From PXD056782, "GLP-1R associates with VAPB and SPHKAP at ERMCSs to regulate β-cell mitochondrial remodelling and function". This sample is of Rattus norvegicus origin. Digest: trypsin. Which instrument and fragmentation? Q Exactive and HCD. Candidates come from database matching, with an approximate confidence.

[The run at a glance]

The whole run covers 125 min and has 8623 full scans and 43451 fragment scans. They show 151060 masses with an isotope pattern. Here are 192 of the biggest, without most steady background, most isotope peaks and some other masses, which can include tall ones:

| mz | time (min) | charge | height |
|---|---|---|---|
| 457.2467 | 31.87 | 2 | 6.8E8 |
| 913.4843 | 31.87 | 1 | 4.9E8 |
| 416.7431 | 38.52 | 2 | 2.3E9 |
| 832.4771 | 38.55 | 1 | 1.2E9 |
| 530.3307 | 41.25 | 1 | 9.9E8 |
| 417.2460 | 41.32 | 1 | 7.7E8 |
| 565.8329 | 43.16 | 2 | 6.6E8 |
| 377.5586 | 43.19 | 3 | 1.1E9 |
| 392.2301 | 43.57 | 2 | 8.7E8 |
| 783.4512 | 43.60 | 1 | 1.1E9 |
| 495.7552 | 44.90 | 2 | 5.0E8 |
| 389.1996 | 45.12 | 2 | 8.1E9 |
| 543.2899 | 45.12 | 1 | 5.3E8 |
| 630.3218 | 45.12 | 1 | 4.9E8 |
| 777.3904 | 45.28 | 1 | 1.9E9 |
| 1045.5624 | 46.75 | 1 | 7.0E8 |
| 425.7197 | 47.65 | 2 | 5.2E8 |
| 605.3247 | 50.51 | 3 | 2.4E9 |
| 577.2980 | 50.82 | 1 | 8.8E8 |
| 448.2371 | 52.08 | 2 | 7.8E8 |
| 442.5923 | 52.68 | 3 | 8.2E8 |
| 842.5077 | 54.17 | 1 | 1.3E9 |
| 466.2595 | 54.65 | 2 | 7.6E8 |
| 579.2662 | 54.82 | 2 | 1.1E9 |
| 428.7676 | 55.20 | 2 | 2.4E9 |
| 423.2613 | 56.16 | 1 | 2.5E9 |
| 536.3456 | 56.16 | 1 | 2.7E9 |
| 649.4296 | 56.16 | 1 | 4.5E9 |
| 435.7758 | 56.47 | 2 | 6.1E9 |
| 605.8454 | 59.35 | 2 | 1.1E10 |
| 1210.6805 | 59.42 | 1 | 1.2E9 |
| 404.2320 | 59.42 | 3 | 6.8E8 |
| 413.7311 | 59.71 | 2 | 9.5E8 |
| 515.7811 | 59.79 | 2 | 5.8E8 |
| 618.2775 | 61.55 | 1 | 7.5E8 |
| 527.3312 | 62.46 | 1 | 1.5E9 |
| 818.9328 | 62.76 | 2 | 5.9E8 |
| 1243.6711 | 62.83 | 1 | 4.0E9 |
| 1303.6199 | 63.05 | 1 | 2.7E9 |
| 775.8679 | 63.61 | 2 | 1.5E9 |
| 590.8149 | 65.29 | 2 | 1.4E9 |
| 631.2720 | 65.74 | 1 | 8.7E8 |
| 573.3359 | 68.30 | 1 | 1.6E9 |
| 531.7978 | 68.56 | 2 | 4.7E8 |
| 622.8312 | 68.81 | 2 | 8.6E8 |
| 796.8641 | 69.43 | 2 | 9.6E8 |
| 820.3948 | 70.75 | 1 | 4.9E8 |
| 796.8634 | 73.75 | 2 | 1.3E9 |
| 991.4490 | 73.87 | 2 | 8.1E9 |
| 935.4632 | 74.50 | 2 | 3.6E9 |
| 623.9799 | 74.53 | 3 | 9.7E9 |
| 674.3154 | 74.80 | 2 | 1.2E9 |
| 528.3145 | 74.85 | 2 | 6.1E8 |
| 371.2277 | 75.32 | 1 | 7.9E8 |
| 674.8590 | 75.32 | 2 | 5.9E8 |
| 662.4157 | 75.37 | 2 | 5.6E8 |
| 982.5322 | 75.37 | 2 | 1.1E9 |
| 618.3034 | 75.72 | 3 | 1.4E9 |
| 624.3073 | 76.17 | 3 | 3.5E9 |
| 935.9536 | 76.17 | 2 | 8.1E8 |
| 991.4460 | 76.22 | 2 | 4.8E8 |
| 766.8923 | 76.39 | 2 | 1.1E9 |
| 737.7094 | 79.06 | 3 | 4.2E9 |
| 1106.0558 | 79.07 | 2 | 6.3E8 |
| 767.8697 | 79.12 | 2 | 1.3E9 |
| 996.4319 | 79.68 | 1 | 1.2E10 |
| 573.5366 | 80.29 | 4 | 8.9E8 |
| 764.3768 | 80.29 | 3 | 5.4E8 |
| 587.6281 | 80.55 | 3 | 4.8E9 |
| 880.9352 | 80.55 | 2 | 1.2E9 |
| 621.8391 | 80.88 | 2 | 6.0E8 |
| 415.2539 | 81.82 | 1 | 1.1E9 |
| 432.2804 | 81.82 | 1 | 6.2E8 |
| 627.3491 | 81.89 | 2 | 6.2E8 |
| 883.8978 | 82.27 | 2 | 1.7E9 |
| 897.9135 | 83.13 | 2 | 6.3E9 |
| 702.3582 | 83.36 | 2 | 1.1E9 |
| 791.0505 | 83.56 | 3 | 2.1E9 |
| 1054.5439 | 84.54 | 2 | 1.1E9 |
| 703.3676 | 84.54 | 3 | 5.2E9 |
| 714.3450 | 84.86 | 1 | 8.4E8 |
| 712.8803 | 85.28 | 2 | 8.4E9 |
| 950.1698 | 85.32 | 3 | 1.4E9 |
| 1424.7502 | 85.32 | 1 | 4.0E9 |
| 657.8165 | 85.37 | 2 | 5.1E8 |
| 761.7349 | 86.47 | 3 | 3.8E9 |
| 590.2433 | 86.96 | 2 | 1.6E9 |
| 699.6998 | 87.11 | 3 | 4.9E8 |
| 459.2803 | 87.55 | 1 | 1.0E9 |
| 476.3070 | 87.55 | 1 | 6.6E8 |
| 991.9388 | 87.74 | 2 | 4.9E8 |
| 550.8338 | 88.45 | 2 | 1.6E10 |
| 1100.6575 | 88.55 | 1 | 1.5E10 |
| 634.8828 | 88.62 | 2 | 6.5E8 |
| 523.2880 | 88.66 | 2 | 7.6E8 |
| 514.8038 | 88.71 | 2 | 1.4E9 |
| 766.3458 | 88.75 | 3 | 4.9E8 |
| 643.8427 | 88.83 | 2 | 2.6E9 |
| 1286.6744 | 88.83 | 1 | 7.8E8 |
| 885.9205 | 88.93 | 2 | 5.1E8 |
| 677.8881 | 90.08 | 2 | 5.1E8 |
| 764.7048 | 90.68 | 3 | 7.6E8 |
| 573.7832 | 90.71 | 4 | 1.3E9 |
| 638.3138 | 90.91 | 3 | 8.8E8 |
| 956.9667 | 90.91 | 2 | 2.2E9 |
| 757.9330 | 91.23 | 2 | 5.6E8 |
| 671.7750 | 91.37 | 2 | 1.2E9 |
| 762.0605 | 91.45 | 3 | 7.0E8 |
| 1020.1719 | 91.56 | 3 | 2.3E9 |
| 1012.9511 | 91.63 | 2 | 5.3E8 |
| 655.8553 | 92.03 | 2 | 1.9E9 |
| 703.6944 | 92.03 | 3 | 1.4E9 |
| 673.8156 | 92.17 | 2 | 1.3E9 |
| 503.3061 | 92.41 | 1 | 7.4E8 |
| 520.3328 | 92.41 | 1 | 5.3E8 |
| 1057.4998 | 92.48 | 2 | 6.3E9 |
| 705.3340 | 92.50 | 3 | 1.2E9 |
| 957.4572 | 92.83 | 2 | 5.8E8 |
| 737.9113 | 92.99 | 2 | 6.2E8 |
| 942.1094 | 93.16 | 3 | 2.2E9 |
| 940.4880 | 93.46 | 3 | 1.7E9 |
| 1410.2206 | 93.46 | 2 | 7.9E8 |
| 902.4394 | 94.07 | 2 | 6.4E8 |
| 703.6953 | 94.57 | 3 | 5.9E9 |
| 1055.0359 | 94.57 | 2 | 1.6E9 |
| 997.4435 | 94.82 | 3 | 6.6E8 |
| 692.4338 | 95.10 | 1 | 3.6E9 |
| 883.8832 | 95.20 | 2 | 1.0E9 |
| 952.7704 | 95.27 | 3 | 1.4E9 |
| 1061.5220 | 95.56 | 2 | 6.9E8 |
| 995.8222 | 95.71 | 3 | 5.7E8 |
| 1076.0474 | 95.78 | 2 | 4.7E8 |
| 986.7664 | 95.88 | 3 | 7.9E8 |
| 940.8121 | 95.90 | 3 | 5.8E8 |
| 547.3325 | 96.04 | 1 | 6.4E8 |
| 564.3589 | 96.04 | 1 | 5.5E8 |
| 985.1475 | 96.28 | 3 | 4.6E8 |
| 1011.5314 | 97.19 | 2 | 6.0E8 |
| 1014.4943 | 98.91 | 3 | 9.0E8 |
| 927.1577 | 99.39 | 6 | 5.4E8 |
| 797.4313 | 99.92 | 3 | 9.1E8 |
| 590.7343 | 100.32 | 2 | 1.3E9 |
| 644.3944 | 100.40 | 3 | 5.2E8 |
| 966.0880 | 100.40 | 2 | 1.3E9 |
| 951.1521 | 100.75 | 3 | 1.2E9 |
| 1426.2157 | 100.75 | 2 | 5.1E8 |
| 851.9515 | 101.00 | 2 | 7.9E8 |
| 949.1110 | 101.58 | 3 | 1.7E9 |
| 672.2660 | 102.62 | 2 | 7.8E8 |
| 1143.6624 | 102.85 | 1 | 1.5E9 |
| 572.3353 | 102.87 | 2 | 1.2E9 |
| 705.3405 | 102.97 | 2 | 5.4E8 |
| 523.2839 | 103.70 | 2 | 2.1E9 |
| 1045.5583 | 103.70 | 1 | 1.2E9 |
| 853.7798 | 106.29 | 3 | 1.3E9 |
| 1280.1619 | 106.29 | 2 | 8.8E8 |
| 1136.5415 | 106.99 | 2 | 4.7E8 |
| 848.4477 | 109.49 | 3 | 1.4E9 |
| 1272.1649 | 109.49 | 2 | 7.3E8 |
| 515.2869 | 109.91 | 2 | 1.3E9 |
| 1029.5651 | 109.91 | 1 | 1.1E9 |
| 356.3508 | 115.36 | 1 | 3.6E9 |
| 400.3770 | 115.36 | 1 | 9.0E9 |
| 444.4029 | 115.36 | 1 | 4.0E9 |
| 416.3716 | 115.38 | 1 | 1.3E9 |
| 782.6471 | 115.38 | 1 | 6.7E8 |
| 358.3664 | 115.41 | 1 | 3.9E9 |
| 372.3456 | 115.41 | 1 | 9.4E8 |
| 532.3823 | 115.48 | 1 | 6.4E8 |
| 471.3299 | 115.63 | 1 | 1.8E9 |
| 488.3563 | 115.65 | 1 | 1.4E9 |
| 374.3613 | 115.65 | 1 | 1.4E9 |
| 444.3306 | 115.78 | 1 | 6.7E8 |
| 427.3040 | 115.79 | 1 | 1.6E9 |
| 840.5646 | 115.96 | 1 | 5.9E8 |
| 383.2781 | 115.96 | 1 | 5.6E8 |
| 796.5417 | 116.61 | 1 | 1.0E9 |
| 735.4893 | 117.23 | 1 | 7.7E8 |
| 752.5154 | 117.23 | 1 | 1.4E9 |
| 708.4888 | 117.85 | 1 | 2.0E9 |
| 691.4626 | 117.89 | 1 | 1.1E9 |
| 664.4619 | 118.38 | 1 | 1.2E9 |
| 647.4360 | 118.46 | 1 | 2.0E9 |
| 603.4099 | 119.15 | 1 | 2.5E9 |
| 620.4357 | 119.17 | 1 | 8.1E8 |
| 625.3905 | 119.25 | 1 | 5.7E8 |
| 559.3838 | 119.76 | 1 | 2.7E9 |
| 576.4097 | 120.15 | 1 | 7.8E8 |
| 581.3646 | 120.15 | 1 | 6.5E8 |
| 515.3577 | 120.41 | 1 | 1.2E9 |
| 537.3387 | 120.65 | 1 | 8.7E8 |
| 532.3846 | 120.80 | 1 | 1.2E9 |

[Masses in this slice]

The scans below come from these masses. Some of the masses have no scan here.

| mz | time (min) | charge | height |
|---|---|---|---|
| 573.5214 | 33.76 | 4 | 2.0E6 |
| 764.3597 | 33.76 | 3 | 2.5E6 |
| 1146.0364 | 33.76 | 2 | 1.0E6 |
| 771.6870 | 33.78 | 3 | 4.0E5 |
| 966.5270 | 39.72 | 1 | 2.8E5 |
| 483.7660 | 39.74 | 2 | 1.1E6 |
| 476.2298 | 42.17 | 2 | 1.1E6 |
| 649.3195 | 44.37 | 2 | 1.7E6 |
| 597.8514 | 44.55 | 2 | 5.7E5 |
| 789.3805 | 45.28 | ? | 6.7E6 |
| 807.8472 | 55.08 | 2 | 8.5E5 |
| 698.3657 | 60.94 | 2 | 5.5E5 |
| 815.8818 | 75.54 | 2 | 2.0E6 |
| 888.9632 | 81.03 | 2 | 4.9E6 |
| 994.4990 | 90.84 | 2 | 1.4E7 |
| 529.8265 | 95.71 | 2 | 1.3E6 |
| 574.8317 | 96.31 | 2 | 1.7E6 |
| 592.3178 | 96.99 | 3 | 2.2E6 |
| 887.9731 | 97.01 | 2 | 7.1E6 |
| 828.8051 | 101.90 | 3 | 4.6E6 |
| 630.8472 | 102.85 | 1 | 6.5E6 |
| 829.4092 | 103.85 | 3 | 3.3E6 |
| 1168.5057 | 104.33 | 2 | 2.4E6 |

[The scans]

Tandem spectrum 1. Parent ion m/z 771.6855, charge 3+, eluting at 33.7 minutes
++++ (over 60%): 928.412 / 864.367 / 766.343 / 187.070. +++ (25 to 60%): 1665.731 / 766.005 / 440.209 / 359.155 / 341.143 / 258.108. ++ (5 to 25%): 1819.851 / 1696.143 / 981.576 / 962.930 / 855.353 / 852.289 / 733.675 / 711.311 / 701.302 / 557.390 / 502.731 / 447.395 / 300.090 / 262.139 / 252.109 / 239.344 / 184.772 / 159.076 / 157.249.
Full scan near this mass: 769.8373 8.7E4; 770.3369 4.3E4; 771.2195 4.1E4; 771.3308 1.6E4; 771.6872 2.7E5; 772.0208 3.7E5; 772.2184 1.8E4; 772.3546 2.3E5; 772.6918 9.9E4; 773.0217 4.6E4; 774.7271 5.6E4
Best candidate: DAATVKPTENNEEESASKQDK with a sodium ion in place of a proton (+21.982 Da); the site is not settled - weak, 40%; else other - weak, 60%
Interpreted peaks: y2 262.139; y15(2+) 864.367; y16(2+) 928.412; b2 187.070; b3 258.108; b4 359.155; b13(2+) 711.311; y9-NH3(2+) 502.731; b4-H2O 341.143; b5-H2O 440.209; a2 159.076; precursor-NH3(3+) 766.005; precursor-NH3(3+) 13C 766.343

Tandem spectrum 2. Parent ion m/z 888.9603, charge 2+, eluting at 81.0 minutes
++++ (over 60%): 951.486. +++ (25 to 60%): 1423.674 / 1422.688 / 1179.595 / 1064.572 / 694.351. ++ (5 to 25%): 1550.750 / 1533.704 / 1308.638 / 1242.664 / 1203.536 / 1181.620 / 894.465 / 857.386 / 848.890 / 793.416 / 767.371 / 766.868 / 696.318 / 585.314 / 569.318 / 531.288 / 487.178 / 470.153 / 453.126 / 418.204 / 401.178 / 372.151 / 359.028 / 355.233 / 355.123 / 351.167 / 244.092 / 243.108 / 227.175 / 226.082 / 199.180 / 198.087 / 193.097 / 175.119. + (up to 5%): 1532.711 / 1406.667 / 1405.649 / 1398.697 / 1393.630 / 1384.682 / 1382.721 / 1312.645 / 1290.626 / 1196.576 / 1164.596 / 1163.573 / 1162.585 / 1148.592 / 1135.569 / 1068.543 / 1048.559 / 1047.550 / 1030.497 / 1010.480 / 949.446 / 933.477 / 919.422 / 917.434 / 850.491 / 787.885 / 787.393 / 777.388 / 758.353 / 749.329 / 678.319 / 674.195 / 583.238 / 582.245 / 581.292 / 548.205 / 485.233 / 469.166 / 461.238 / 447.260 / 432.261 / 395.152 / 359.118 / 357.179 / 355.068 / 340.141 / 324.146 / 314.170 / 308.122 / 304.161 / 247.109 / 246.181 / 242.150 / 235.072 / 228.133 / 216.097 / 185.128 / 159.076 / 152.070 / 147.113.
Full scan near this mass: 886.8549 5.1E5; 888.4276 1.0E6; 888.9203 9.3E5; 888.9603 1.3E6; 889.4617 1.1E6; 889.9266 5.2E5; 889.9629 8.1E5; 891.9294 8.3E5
Best candidate: LLQNEDLGTVYLNER - very strong, 99%
Interpreted peaks: y1 175.119; y2 304.161; y3 418.204; y4 531.288; y5 694.351; y6 793.416; y7 894.465; y8 951.486; y9 1064.572; y10 1179.595; y11 1308.638; y12 1422.688; y13 1550.750; b2 227.175; b3 355.233; y3-NH3 401.178; y8-H2O 933.477; y9-NH3 1047.550; y10-NH3 1162.585; y11-H2O 1290.626; y12-NH3 1405.649; y13-NH3 1533.704; y13-H2O(2+) 766.868; y13-NH3(2+) 767.371; b5-NH3 581.292; b6-NH3 696.318; a2 199.180; internal GT 159.076; internal NE-CO 216.097; internal NE-H2O 226.082; internal LN 228.133; internal LQ 242.150; internal QN 243.108; internal NE 244.092; internal LNE 357.179; internal NED 359.118; internal QNE 372.151; internal LQNE 485.233; internal QNED 487.178

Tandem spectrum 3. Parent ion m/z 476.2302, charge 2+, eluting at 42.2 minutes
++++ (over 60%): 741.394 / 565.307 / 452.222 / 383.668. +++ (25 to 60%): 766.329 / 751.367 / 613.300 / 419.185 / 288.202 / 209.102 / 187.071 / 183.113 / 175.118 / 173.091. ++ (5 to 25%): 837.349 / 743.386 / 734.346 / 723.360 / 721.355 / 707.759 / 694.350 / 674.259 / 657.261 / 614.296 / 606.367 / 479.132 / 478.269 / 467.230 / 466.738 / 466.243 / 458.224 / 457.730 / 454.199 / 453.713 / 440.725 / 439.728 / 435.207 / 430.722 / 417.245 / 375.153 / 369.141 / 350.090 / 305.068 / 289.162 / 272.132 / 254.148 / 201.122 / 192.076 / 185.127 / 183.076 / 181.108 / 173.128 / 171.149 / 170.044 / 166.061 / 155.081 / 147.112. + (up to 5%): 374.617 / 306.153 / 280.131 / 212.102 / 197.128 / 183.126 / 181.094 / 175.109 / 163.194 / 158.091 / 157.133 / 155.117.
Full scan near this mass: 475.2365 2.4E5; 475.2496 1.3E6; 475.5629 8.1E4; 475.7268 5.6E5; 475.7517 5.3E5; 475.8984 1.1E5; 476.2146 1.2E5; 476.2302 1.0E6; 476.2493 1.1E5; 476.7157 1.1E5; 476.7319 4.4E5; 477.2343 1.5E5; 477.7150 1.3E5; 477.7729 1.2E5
Best candidate: EAGELYNR - very strong, 99%
Interpreted peaks: y1 175.118; y2 289.162; y3 452.222; y4 565.307; y5 694.350; y6 751.367; y1-NH3 158.091; y2-NH3 272.132; y6-NH3 734.346; b2-H2O 183.076; b4-H2O 369.141; a2 173.091

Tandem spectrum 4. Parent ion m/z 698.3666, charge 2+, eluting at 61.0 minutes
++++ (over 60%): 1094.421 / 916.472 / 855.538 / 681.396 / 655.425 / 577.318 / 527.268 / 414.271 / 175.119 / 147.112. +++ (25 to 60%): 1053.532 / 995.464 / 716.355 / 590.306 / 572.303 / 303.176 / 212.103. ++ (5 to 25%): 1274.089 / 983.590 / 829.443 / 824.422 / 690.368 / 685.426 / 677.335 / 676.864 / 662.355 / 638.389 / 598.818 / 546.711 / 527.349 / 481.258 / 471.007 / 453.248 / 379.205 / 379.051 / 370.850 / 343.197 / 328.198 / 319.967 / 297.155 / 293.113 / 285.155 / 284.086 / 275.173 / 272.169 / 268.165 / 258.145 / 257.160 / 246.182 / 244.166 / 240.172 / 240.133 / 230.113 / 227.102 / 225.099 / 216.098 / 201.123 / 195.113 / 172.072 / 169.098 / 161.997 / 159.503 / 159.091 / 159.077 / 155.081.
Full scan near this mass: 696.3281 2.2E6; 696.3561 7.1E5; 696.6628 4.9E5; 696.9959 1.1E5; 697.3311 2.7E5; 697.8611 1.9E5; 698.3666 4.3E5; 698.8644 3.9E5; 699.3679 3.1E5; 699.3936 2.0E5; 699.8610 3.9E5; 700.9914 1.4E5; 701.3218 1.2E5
Best candidate: (carb)-SVIHSLGSPEAQK - strong, 85%; else other - very weak, 15%
Interpreted peaks: y1 147.112; y2 275.173; y5 572.303; y7 716.355; y8 829.443; y9 916.472; y10 1053.532; y10(2+) 527.268; b2 230.113; b3 343.197; b8 824.422; y2-H2O 257.160; y2-NH3 258.145; y3-H2O 328.198; b2-H2O 212.103; b6-H2O 662.355

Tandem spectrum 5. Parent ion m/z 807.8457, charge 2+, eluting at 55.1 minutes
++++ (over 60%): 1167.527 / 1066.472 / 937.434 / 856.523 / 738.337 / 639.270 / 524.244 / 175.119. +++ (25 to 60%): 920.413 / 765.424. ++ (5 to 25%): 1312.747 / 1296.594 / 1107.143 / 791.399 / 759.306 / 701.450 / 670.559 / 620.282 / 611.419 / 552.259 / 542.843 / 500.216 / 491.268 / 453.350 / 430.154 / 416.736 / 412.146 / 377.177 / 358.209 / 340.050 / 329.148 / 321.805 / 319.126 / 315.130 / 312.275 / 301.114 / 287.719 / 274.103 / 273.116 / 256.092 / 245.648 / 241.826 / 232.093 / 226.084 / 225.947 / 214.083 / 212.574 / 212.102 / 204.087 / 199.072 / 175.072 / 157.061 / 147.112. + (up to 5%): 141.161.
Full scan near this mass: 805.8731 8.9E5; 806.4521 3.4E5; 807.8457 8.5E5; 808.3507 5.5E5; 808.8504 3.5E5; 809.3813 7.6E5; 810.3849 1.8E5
Best candidate: SSGSETEQAVDFSDR - very strong, 99%
Interpreted peaks: y1 175.119; y3 377.177; y4 524.244; y5 639.270; y6 738.337; y8 937.434; y9 1066.472; y10 1167.527; b2 175.072; b3 232.093; b4 319.126; y2-NH3 273.116; y8-NH3 920.413; b2-H2O 157.061; b3-H2O 214.083; b4-H2O 301.114; b5-H2O 430.154; internal GSE-H2O 256.092; internal GSE 274.103; internal EQA 329.148

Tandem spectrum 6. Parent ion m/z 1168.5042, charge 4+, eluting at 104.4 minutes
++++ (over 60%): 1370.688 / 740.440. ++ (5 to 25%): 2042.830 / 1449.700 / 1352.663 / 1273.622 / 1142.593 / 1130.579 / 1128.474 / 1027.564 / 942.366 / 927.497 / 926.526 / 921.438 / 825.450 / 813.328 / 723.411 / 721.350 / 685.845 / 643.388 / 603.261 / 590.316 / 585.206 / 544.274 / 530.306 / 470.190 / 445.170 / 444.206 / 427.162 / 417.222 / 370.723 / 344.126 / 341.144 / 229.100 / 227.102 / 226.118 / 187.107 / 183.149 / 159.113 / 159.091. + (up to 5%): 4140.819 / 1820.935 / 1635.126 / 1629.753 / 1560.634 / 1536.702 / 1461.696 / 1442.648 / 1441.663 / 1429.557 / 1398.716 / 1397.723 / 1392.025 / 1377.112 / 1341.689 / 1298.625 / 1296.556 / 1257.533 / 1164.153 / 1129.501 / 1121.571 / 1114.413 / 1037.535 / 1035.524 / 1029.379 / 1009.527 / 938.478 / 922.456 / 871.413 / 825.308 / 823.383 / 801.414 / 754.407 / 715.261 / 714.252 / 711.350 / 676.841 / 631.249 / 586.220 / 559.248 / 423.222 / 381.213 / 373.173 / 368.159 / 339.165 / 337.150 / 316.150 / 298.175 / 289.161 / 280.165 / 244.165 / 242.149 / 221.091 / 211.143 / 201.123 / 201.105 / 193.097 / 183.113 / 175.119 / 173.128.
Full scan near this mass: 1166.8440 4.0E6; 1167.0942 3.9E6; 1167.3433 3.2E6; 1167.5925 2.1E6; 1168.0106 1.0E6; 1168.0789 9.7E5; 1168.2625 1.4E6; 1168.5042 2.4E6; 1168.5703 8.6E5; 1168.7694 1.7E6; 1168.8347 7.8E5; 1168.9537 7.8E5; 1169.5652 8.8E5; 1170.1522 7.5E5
Best candidate: SVEPQDEDEVEGDMLEDEEEEGHWEATALPMDTWPLLQNR via the M+2 peak - strong, 85%; else other - very weak, 15%
Interpreted peaks: y1 175.119; y2 289.161; y3 417.222; y4 530.306; y5 643.388; y6 740.440; y6(2+) 370.723; y7 926.526; y8 1027.564; y9 1142.593; y10 1273.622; y11 1370.688; y11(2+) 685.845; b2 187.107; b3 316.150; b10 1128.474; b13 1429.557; y6-NH3 723.411; y11-H2O 1352.663; y11-H2O(2+) 676.841; a2 159.113; internal LP-CO 183.149; internal PM-CO 201.105; internal LP 211.143; internal PQ 226.118; internal EP 227.102; internal PM 229.100; internal LQ 242.149; internal PQD 341.144; internal PMD 344.126; internal EATA 373.173; internal EPQD 470.190; internal PQDEDE 714.252; imm. W 159.091; internal PQDEDE 13C 715.261

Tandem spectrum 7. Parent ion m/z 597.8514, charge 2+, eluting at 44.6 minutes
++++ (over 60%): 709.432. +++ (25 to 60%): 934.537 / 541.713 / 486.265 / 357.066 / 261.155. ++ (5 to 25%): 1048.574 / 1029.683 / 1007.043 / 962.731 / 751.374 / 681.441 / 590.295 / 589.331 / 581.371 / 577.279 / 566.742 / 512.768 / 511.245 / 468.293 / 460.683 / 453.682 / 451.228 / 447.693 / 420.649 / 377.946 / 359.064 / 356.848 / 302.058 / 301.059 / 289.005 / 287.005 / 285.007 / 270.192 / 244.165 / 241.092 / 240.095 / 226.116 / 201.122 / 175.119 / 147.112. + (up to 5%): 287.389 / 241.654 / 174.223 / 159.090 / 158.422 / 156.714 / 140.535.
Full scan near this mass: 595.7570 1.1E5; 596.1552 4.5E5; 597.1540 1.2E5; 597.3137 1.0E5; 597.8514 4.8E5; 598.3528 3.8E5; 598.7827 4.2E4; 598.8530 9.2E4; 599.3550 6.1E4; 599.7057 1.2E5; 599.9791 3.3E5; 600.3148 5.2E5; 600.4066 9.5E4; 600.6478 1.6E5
Best candidate: RLPTLQPQNK - very strong, 99%
Interpreted peaks: y1 147.112; y2 261.155; y4 486.265; b2 270.192; b4 468.293; b5 581.371; b6 709.432; b8 934.537; a6 681.441; precursor-NH3(2+) 589.331; internal QP 226.116

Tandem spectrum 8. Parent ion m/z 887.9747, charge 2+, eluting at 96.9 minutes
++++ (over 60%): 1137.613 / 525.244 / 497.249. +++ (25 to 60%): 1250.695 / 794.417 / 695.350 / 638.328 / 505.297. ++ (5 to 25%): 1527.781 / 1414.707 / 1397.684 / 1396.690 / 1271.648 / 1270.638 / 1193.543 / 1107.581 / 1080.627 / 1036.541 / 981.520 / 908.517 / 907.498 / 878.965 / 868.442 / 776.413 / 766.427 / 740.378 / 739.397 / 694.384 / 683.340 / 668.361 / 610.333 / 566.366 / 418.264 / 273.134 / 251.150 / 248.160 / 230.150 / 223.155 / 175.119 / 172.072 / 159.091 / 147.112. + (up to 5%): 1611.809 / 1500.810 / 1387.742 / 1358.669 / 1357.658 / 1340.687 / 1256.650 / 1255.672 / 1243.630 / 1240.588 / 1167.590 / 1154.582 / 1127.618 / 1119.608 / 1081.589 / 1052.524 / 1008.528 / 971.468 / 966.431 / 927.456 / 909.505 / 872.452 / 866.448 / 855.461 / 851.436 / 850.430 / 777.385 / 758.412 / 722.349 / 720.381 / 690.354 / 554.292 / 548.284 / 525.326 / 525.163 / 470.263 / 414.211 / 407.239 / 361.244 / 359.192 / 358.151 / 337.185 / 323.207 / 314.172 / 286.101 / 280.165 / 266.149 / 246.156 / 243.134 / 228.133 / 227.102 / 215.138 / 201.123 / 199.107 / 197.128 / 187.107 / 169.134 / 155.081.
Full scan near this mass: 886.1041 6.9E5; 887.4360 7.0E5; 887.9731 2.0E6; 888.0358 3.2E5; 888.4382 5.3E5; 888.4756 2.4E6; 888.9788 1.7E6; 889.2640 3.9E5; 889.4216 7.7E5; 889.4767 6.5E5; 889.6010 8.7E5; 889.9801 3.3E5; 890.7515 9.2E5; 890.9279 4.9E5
Best candidate: (pyro)-QLYHLGVIEAYSGLTK - very strong, 99%
Interpreted peaks: y1 147.112; y2 248.160; y3 361.244; y4 418.264; y5 505.297; y6 668.361; y7 739.397; y8 868.442; y9 981.520; y11 1137.613; y12 1250.695; y13 1387.742; y13(2+) 694.384; b4 525.244; b5 638.328; b6 695.350; b7 794.417; b8 907.498; b9 1036.541; b10 1107.581; b10(2+) 554.292; b11 1270.638; b13 1414.707; b14 1527.781; y2-H2O 230.150; y8-H2O 850.430; y11-H2O 1119.608; b7-H2O 776.413; b7-NH3 777.385; b13-H2O 1396.690; b15-NH3 1611.809; a2 197.128; a4 497.249; a5 610.333; a7 766.427; precursor-H2O(2+) 878.965; internal LT 215.138; internal HL-CO 223.155; internal IE 243.134; internal HL 251.150; internal IEA 314.172; internal SGLT 359.192; internal HLGV 407.239; internal LYH 414.211; y8-H2O 13C 851.436; b11 13C 1271.648; b13-H2O 13C 1397.684

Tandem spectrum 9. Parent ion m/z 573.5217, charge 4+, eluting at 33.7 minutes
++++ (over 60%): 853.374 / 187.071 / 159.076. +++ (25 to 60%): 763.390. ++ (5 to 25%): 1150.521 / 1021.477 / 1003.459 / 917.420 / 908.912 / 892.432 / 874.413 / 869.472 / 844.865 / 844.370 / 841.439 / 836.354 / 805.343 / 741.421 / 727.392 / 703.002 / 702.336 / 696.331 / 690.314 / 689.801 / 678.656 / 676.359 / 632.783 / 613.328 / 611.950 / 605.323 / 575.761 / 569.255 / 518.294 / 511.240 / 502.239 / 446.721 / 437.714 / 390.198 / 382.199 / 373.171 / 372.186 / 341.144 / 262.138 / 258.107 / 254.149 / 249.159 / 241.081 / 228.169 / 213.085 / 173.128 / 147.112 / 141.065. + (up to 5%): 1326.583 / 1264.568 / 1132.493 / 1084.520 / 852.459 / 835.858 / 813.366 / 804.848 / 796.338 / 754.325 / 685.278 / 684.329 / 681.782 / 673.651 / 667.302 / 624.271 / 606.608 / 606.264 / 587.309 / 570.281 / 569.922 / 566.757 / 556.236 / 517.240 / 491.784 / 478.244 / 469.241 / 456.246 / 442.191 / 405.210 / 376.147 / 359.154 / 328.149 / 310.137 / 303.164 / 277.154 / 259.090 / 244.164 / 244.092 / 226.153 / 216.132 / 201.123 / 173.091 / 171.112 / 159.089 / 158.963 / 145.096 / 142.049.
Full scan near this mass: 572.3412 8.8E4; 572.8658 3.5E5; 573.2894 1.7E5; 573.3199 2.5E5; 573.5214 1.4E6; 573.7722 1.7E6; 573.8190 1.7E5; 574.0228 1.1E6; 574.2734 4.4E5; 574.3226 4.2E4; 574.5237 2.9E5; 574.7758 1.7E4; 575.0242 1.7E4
Best candidate: DAATVKPTENNEEESASKQDK - very strong, 99%
Interpreted peaks: y1 147.112; y2 262.138; y3 390.198; y4 518.294; y5 605.323; y5(2+) 303.164; y6 676.359; y7 763.390; y7(2+) 382.199; y8 892.432; y8(2+) 446.721; y9 1021.477; y9(2+) 511.240; y10 1150.521; y10(2+) 575.761; y11 1264.568; y11(2+) 632.783; y12(2+) 689.801; y13(2+) 754.325; y14(2+) 804.848; y15(2+) 853.374; y15(3+) 569.255; y16(2+) 917.420; y16(3+) 611.950; y18(3+) 678.656; y19(3+) 702.336; b2 187.071; b3 258.107; b4 359.154; y3-H2O 372.186; y3-NH3 373.171; y5-H2O 587.309; y8-H2O(2+) 437.714; y9-H2O 1003.459; y9-H2O(2+) 502.239; y10-H2O(2+) 566.757; y11-NH3(2+) 624.271; y14-NH3(2+) 796.338; y15-H2O(2+) 844.370; y15-NH3(2+) 844.865; y16-NH3(2+) 908.912; b4-H2O 341.144; a2 159.076; internal AT-CO 145.096; internal AT 173.091; internal TV-CO 173.128; internal TV 201.123; internal SK 216.132; internal KP 226.153; internal VK 228.169; internal EE-H2O 241.081; internal EN 244.092; internal EE 259.090; internal PTE-H2O 310.137; internal PTE 328.149; internal PTEN 442.191; internal KPTE 456.246; internal PTENN 556.236; internal PTENNE 685.278; y14(2+) 13C 805.343

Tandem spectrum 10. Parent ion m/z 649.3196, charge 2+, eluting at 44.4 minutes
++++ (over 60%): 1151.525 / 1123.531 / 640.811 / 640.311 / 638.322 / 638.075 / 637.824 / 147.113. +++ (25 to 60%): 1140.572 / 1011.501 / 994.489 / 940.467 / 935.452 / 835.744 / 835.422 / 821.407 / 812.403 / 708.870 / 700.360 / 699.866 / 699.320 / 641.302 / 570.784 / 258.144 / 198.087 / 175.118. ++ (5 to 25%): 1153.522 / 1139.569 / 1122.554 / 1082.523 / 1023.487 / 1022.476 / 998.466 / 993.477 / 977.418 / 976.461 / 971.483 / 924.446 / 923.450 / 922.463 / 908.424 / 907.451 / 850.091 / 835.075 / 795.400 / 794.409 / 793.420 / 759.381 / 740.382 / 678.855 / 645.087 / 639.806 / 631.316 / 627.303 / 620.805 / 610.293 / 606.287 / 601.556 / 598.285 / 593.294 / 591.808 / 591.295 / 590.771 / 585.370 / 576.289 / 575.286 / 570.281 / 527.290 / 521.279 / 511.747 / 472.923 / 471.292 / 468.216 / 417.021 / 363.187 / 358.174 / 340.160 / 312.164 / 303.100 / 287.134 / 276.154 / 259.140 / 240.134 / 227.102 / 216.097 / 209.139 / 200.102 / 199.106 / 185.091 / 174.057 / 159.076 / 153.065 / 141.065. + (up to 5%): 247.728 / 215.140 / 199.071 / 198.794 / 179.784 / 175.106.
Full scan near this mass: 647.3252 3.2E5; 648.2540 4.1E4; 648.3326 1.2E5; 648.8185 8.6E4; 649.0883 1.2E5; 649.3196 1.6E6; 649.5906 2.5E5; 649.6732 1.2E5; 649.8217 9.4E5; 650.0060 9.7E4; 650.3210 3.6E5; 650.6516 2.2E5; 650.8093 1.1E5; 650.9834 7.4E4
Best candidate: not identified

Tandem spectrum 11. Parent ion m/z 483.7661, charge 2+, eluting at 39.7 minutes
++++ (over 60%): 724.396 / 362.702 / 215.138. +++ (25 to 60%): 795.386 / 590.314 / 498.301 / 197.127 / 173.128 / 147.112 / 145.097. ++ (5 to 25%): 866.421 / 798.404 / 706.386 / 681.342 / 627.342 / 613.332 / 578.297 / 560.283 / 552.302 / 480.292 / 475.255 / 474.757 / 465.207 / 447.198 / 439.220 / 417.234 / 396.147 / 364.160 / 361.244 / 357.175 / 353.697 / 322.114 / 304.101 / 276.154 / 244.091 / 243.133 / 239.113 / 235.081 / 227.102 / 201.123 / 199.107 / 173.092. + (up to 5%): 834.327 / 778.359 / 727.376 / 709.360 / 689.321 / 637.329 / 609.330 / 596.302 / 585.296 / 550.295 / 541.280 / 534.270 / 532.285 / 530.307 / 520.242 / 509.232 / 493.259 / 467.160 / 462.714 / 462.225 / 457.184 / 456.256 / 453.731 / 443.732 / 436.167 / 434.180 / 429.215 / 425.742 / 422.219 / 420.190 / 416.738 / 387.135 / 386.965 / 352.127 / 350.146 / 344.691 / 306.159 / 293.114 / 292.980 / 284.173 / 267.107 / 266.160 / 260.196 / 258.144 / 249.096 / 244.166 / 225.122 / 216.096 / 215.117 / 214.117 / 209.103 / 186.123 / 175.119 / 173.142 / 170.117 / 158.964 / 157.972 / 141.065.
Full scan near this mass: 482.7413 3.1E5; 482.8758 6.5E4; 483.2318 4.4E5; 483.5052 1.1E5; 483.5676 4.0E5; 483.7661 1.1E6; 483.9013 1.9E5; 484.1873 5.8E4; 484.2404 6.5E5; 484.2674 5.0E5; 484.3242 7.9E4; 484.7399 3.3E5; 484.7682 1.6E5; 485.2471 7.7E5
Best candidate: ELPEHTLK - very strong, 99%
Interpreted peaks: y1 147.112; y2 260.196; y3 361.244; y4 498.301; y5 627.342; y6 724.396; y6(2+) 362.702; b2 243.133; y4-H2O 480.292; y5-H2O 609.330; y6-H2O 706.386; y6-H2O(2+) 353.697; b2-H2O 225.122; b6-H2O 689.321; a2 215.138; precursor-H2O(2+) 474.757; precursor-NH3(2+) 475.255; internal PEH 364.160; internal PEHT 465.207

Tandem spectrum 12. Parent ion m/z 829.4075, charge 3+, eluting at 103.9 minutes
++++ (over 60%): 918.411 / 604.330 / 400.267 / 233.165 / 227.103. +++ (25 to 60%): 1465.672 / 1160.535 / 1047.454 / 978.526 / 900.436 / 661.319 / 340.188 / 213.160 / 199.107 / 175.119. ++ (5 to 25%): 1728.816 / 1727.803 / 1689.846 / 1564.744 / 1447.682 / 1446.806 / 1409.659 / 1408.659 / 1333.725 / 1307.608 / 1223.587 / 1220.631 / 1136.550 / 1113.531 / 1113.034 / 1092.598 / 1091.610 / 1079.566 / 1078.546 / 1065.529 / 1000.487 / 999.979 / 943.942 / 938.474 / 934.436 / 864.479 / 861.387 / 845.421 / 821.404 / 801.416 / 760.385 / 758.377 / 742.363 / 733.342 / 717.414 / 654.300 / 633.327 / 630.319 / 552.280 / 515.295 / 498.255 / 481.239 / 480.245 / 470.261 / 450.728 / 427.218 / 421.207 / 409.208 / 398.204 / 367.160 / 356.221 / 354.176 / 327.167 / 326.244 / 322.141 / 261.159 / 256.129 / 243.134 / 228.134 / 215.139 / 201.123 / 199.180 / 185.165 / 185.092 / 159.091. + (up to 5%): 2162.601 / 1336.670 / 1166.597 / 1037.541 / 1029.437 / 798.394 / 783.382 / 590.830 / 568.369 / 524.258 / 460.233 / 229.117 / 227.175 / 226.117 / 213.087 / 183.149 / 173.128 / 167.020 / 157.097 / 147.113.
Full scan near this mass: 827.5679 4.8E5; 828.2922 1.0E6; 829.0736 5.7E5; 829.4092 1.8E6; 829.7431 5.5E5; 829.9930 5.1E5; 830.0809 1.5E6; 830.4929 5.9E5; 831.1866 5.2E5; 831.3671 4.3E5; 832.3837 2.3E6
Best candidate: FIPEISAYVGTFLEGCQDDPKR via the M+1 peak - very strong, 99%
Interpreted peaks: y1 175.119; y3 400.267; y4 515.295; y5 630.319; y6 758.377; y7 861.387; y8 918.411; y9 1047.454; y10 1160.535; y11 1307.608; y11(2+) 654.300; y12 1408.659; y13 1465.672; y13(2+) 733.342; y14 1564.744; y18(2+) 999.979; y20(2+) 1113.034; b2 261.159; y9-H2O 1029.437; y17-H2O(2+) 934.436; a2 233.165; internal SAY 322.141; internal IPE 340.188; internal SAYV 421.207; internal PEIS 427.218; internal PEISA 498.255; internal PEISAY 661.319; y18(2+) 13C 1000.487; y20(2+) 13C 1113.531; y12 13C 1409.659

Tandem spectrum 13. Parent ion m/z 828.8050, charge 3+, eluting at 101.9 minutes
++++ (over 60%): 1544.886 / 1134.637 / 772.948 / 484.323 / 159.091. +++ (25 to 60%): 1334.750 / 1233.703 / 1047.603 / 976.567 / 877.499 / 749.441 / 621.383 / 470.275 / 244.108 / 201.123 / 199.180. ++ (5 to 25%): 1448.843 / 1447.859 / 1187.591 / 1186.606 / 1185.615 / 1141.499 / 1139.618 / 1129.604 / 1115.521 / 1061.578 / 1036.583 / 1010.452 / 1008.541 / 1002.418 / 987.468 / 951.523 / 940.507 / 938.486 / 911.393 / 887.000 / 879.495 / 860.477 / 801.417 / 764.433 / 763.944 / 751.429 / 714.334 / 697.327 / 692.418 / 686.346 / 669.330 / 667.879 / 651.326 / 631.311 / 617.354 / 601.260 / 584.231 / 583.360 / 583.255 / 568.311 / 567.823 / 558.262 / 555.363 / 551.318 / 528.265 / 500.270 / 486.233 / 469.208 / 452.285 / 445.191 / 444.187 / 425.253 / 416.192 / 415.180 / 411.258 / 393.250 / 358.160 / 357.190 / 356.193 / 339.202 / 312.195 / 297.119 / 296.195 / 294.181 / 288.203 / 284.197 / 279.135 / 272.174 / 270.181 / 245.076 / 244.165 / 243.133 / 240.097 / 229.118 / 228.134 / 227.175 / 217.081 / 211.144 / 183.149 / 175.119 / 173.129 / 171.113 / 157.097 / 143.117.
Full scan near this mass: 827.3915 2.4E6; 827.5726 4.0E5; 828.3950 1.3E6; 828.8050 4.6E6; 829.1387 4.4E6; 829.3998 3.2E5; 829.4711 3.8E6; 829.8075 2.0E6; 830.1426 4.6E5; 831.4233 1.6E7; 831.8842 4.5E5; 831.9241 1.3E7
Best candidate: LLWGLEDLPLTVSAVQGAHPVLR - very strong, 99%
Interpreted peaks: y1 175.119; y2 288.203; y4 484.323; y5 621.383; y6 692.418; y7 749.441; y8 877.499; y9 976.567; y10 1047.603; y11 1134.637; y11(2+) 567.823; y12 1233.703; y12(2+) 617.354; y13 1334.750; y13(2+) 667.879; y15 1544.886; y15(2+) 772.948; y17(2+) 887.000; y18(2+) 951.523; y20(2+) 1036.583; b2 227.175; b4 470.275; b5 583.360; b8 940.507; y8-NH3 860.477; y15-H2O(2+) 763.944; y15-NH3(2+) 764.433; a2 199.180; a5 555.363; internal GL-CO 143.117; internal GL 171.113; internal TV-CO 173.129; internal LP-CO 183.149; internal TV 201.123; internal LP 211.144; internal ED-CO 217.081; internal VQ 228.134; internal DL 229.118; internal LE 243.133; internal WG 244.108; internal ED 245.076; internal AVQG 356.193; internal LWG 357.190; internal LED 358.160; internal PLTV 411.258; internal GLED 415.180; internal WGLE 486.233; imm. W 159.091

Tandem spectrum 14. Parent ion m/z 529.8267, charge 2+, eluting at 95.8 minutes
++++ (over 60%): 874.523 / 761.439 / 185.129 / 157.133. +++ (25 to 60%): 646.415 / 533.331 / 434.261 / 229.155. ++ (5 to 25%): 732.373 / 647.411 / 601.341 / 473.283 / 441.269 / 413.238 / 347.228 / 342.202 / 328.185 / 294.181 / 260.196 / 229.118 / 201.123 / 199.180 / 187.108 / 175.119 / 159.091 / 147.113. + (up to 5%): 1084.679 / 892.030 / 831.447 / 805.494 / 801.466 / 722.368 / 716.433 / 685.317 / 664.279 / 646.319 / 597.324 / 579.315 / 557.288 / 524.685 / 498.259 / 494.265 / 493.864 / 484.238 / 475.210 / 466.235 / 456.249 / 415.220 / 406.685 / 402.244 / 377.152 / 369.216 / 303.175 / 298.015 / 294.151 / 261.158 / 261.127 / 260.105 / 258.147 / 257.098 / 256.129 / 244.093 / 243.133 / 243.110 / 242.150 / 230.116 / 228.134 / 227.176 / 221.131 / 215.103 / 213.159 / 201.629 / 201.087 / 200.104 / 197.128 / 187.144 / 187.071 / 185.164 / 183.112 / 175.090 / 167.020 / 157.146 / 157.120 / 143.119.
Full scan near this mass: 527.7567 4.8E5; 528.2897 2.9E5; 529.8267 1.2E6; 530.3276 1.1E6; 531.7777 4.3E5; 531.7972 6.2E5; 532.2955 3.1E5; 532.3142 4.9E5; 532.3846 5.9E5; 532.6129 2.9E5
Best candidate: ALLDIVSSLK - very strong, 99%
Interpreted peaks: y1 147.113; y2 260.196; y3 347.228; y4 434.261; y5 533.331; y6 646.415; y7 761.439; y8 874.523; b2 185.129; b4 413.238; a2 157.133; internal SL-H2O 183.112; internal IV-CO 185.164; internal VS 187.108; internal LL-CO 199.180; internal SL 201.123; internal IV 213.159; internal LL 227.176; internal LD 229.118; internal DIV 328.185; internal LLD 342.202; internal DIVS 415.220; internal LDIV 441.269

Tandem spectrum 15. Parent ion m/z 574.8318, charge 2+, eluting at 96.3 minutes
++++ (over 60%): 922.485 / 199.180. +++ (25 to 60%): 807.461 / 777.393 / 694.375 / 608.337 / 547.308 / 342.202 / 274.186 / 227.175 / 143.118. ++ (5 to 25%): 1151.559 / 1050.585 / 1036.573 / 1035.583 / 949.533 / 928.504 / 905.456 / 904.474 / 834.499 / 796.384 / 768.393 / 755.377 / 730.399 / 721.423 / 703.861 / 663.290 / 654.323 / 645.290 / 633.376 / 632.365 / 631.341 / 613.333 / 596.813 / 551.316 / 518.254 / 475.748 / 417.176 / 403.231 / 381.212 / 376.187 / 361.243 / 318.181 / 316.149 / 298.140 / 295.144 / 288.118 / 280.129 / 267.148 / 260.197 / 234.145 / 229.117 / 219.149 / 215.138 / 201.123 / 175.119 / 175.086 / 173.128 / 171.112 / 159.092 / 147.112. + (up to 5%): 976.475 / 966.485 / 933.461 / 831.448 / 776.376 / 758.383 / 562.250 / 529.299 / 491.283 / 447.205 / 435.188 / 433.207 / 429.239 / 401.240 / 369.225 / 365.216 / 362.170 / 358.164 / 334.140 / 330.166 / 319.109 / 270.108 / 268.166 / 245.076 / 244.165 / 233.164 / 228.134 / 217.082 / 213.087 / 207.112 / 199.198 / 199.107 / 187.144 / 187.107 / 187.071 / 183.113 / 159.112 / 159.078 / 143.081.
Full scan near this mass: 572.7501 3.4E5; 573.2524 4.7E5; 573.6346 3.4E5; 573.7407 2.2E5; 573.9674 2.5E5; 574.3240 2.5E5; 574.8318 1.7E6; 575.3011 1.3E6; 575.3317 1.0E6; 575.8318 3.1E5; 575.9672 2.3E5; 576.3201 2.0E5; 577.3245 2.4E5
Best candidate: LLDLFGETLK - very strong, 99%
Interpreted peaks: y1 147.112; y2 260.197; y3 361.243; y5 547.308; y6 694.375; y7 807.461; y8 922.485; b2 227.175; b3 342.202; y5-H2O 529.299; y8-H2O 904.474; y8-NH3 905.456; a2 199.180; internal GET-H2O 270.108; internal GET 288.118; internal LFG 318.181; internal FGE 334.140; internal DLF 376.187; internal DLFG 433.207; internal FGET 435.188

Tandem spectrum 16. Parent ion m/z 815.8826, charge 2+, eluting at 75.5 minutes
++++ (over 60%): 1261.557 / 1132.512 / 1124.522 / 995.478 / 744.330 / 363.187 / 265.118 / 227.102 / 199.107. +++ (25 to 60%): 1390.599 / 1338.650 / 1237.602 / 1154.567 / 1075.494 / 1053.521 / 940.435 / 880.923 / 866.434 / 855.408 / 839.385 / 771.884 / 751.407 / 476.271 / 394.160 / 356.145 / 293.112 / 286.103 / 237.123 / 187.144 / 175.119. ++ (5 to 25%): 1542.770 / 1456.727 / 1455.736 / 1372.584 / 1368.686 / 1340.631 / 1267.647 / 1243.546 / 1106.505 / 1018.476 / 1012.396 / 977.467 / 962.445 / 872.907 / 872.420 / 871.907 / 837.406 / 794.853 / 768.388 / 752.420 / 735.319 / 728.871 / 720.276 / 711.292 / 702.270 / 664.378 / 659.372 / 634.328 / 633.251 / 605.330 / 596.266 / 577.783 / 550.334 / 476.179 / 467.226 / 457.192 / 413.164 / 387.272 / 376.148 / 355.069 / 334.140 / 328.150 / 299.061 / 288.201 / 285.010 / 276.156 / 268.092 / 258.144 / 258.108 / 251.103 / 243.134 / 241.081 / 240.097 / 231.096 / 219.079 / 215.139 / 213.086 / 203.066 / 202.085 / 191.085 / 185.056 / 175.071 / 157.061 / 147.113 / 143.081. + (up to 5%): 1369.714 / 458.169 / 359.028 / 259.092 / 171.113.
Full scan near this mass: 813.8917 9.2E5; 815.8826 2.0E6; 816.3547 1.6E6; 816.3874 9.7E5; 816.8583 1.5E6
Best candidate: YETLEEDSNYVLR - very strong, 99%
Interpreted peaks: y1 175.119; y2 288.201; y3 387.272; y4 550.334; y5 664.378; y6 751.407; y7 866.434; y8 995.478; y9 1124.522; y10 1237.602; y11 1338.650; b2 293.112; b3 394.160; y8-H2O 977.467; y9-H2O 1106.505; b3-H2O 376.148; a2 265.118

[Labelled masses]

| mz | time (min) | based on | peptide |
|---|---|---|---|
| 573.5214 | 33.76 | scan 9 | DAATVKPTENNEEESASKQDK |
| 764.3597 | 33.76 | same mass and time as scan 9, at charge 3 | DAATVKPTENNEEESASKQDK |
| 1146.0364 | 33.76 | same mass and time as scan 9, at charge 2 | DAATVKPTENNEEESASKQDK |
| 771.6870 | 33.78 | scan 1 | DAATVKPTENNEEESASKQDK with a sodium ion in place of a proton (+21.982 Da) (unlocalised) (only a guess) |
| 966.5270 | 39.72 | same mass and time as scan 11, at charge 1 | ELPEHTLK |
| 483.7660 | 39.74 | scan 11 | ELPEHTLK |
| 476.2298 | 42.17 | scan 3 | EAGELYNR |
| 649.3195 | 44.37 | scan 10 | unknown |
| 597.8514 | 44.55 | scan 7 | RLPTLQPQNK |
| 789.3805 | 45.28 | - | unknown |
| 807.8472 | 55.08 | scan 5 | SSGSETEQAVDFSDR |
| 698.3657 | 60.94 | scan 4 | (carb)-SVIHSLGSPEAQK |
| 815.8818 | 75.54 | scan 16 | YETLEEDSNYVLR |
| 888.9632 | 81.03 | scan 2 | LLQNEDLGTVYLNER |
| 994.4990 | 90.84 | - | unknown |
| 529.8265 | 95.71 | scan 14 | ALLDIVSSLK |
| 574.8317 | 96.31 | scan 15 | LLDLFGETLK |
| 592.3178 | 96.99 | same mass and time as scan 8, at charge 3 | (pyro)-QLYHLGVIEAYSGLTK |
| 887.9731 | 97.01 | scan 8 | (pyro)-QLYHLGVIEAYSGLTK |
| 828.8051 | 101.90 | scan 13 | LLWGLEDLPLTVSAVQGAHPVLR |
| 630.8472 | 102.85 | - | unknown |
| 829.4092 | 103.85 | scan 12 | FIPEISAYVGTFLEGCQDDPKR via the M+1 peak |
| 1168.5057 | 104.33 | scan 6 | SVEPQDEDEVEGDMLEDEEEEGHWEATALPMDTWPLLQNR via the M+2 peak |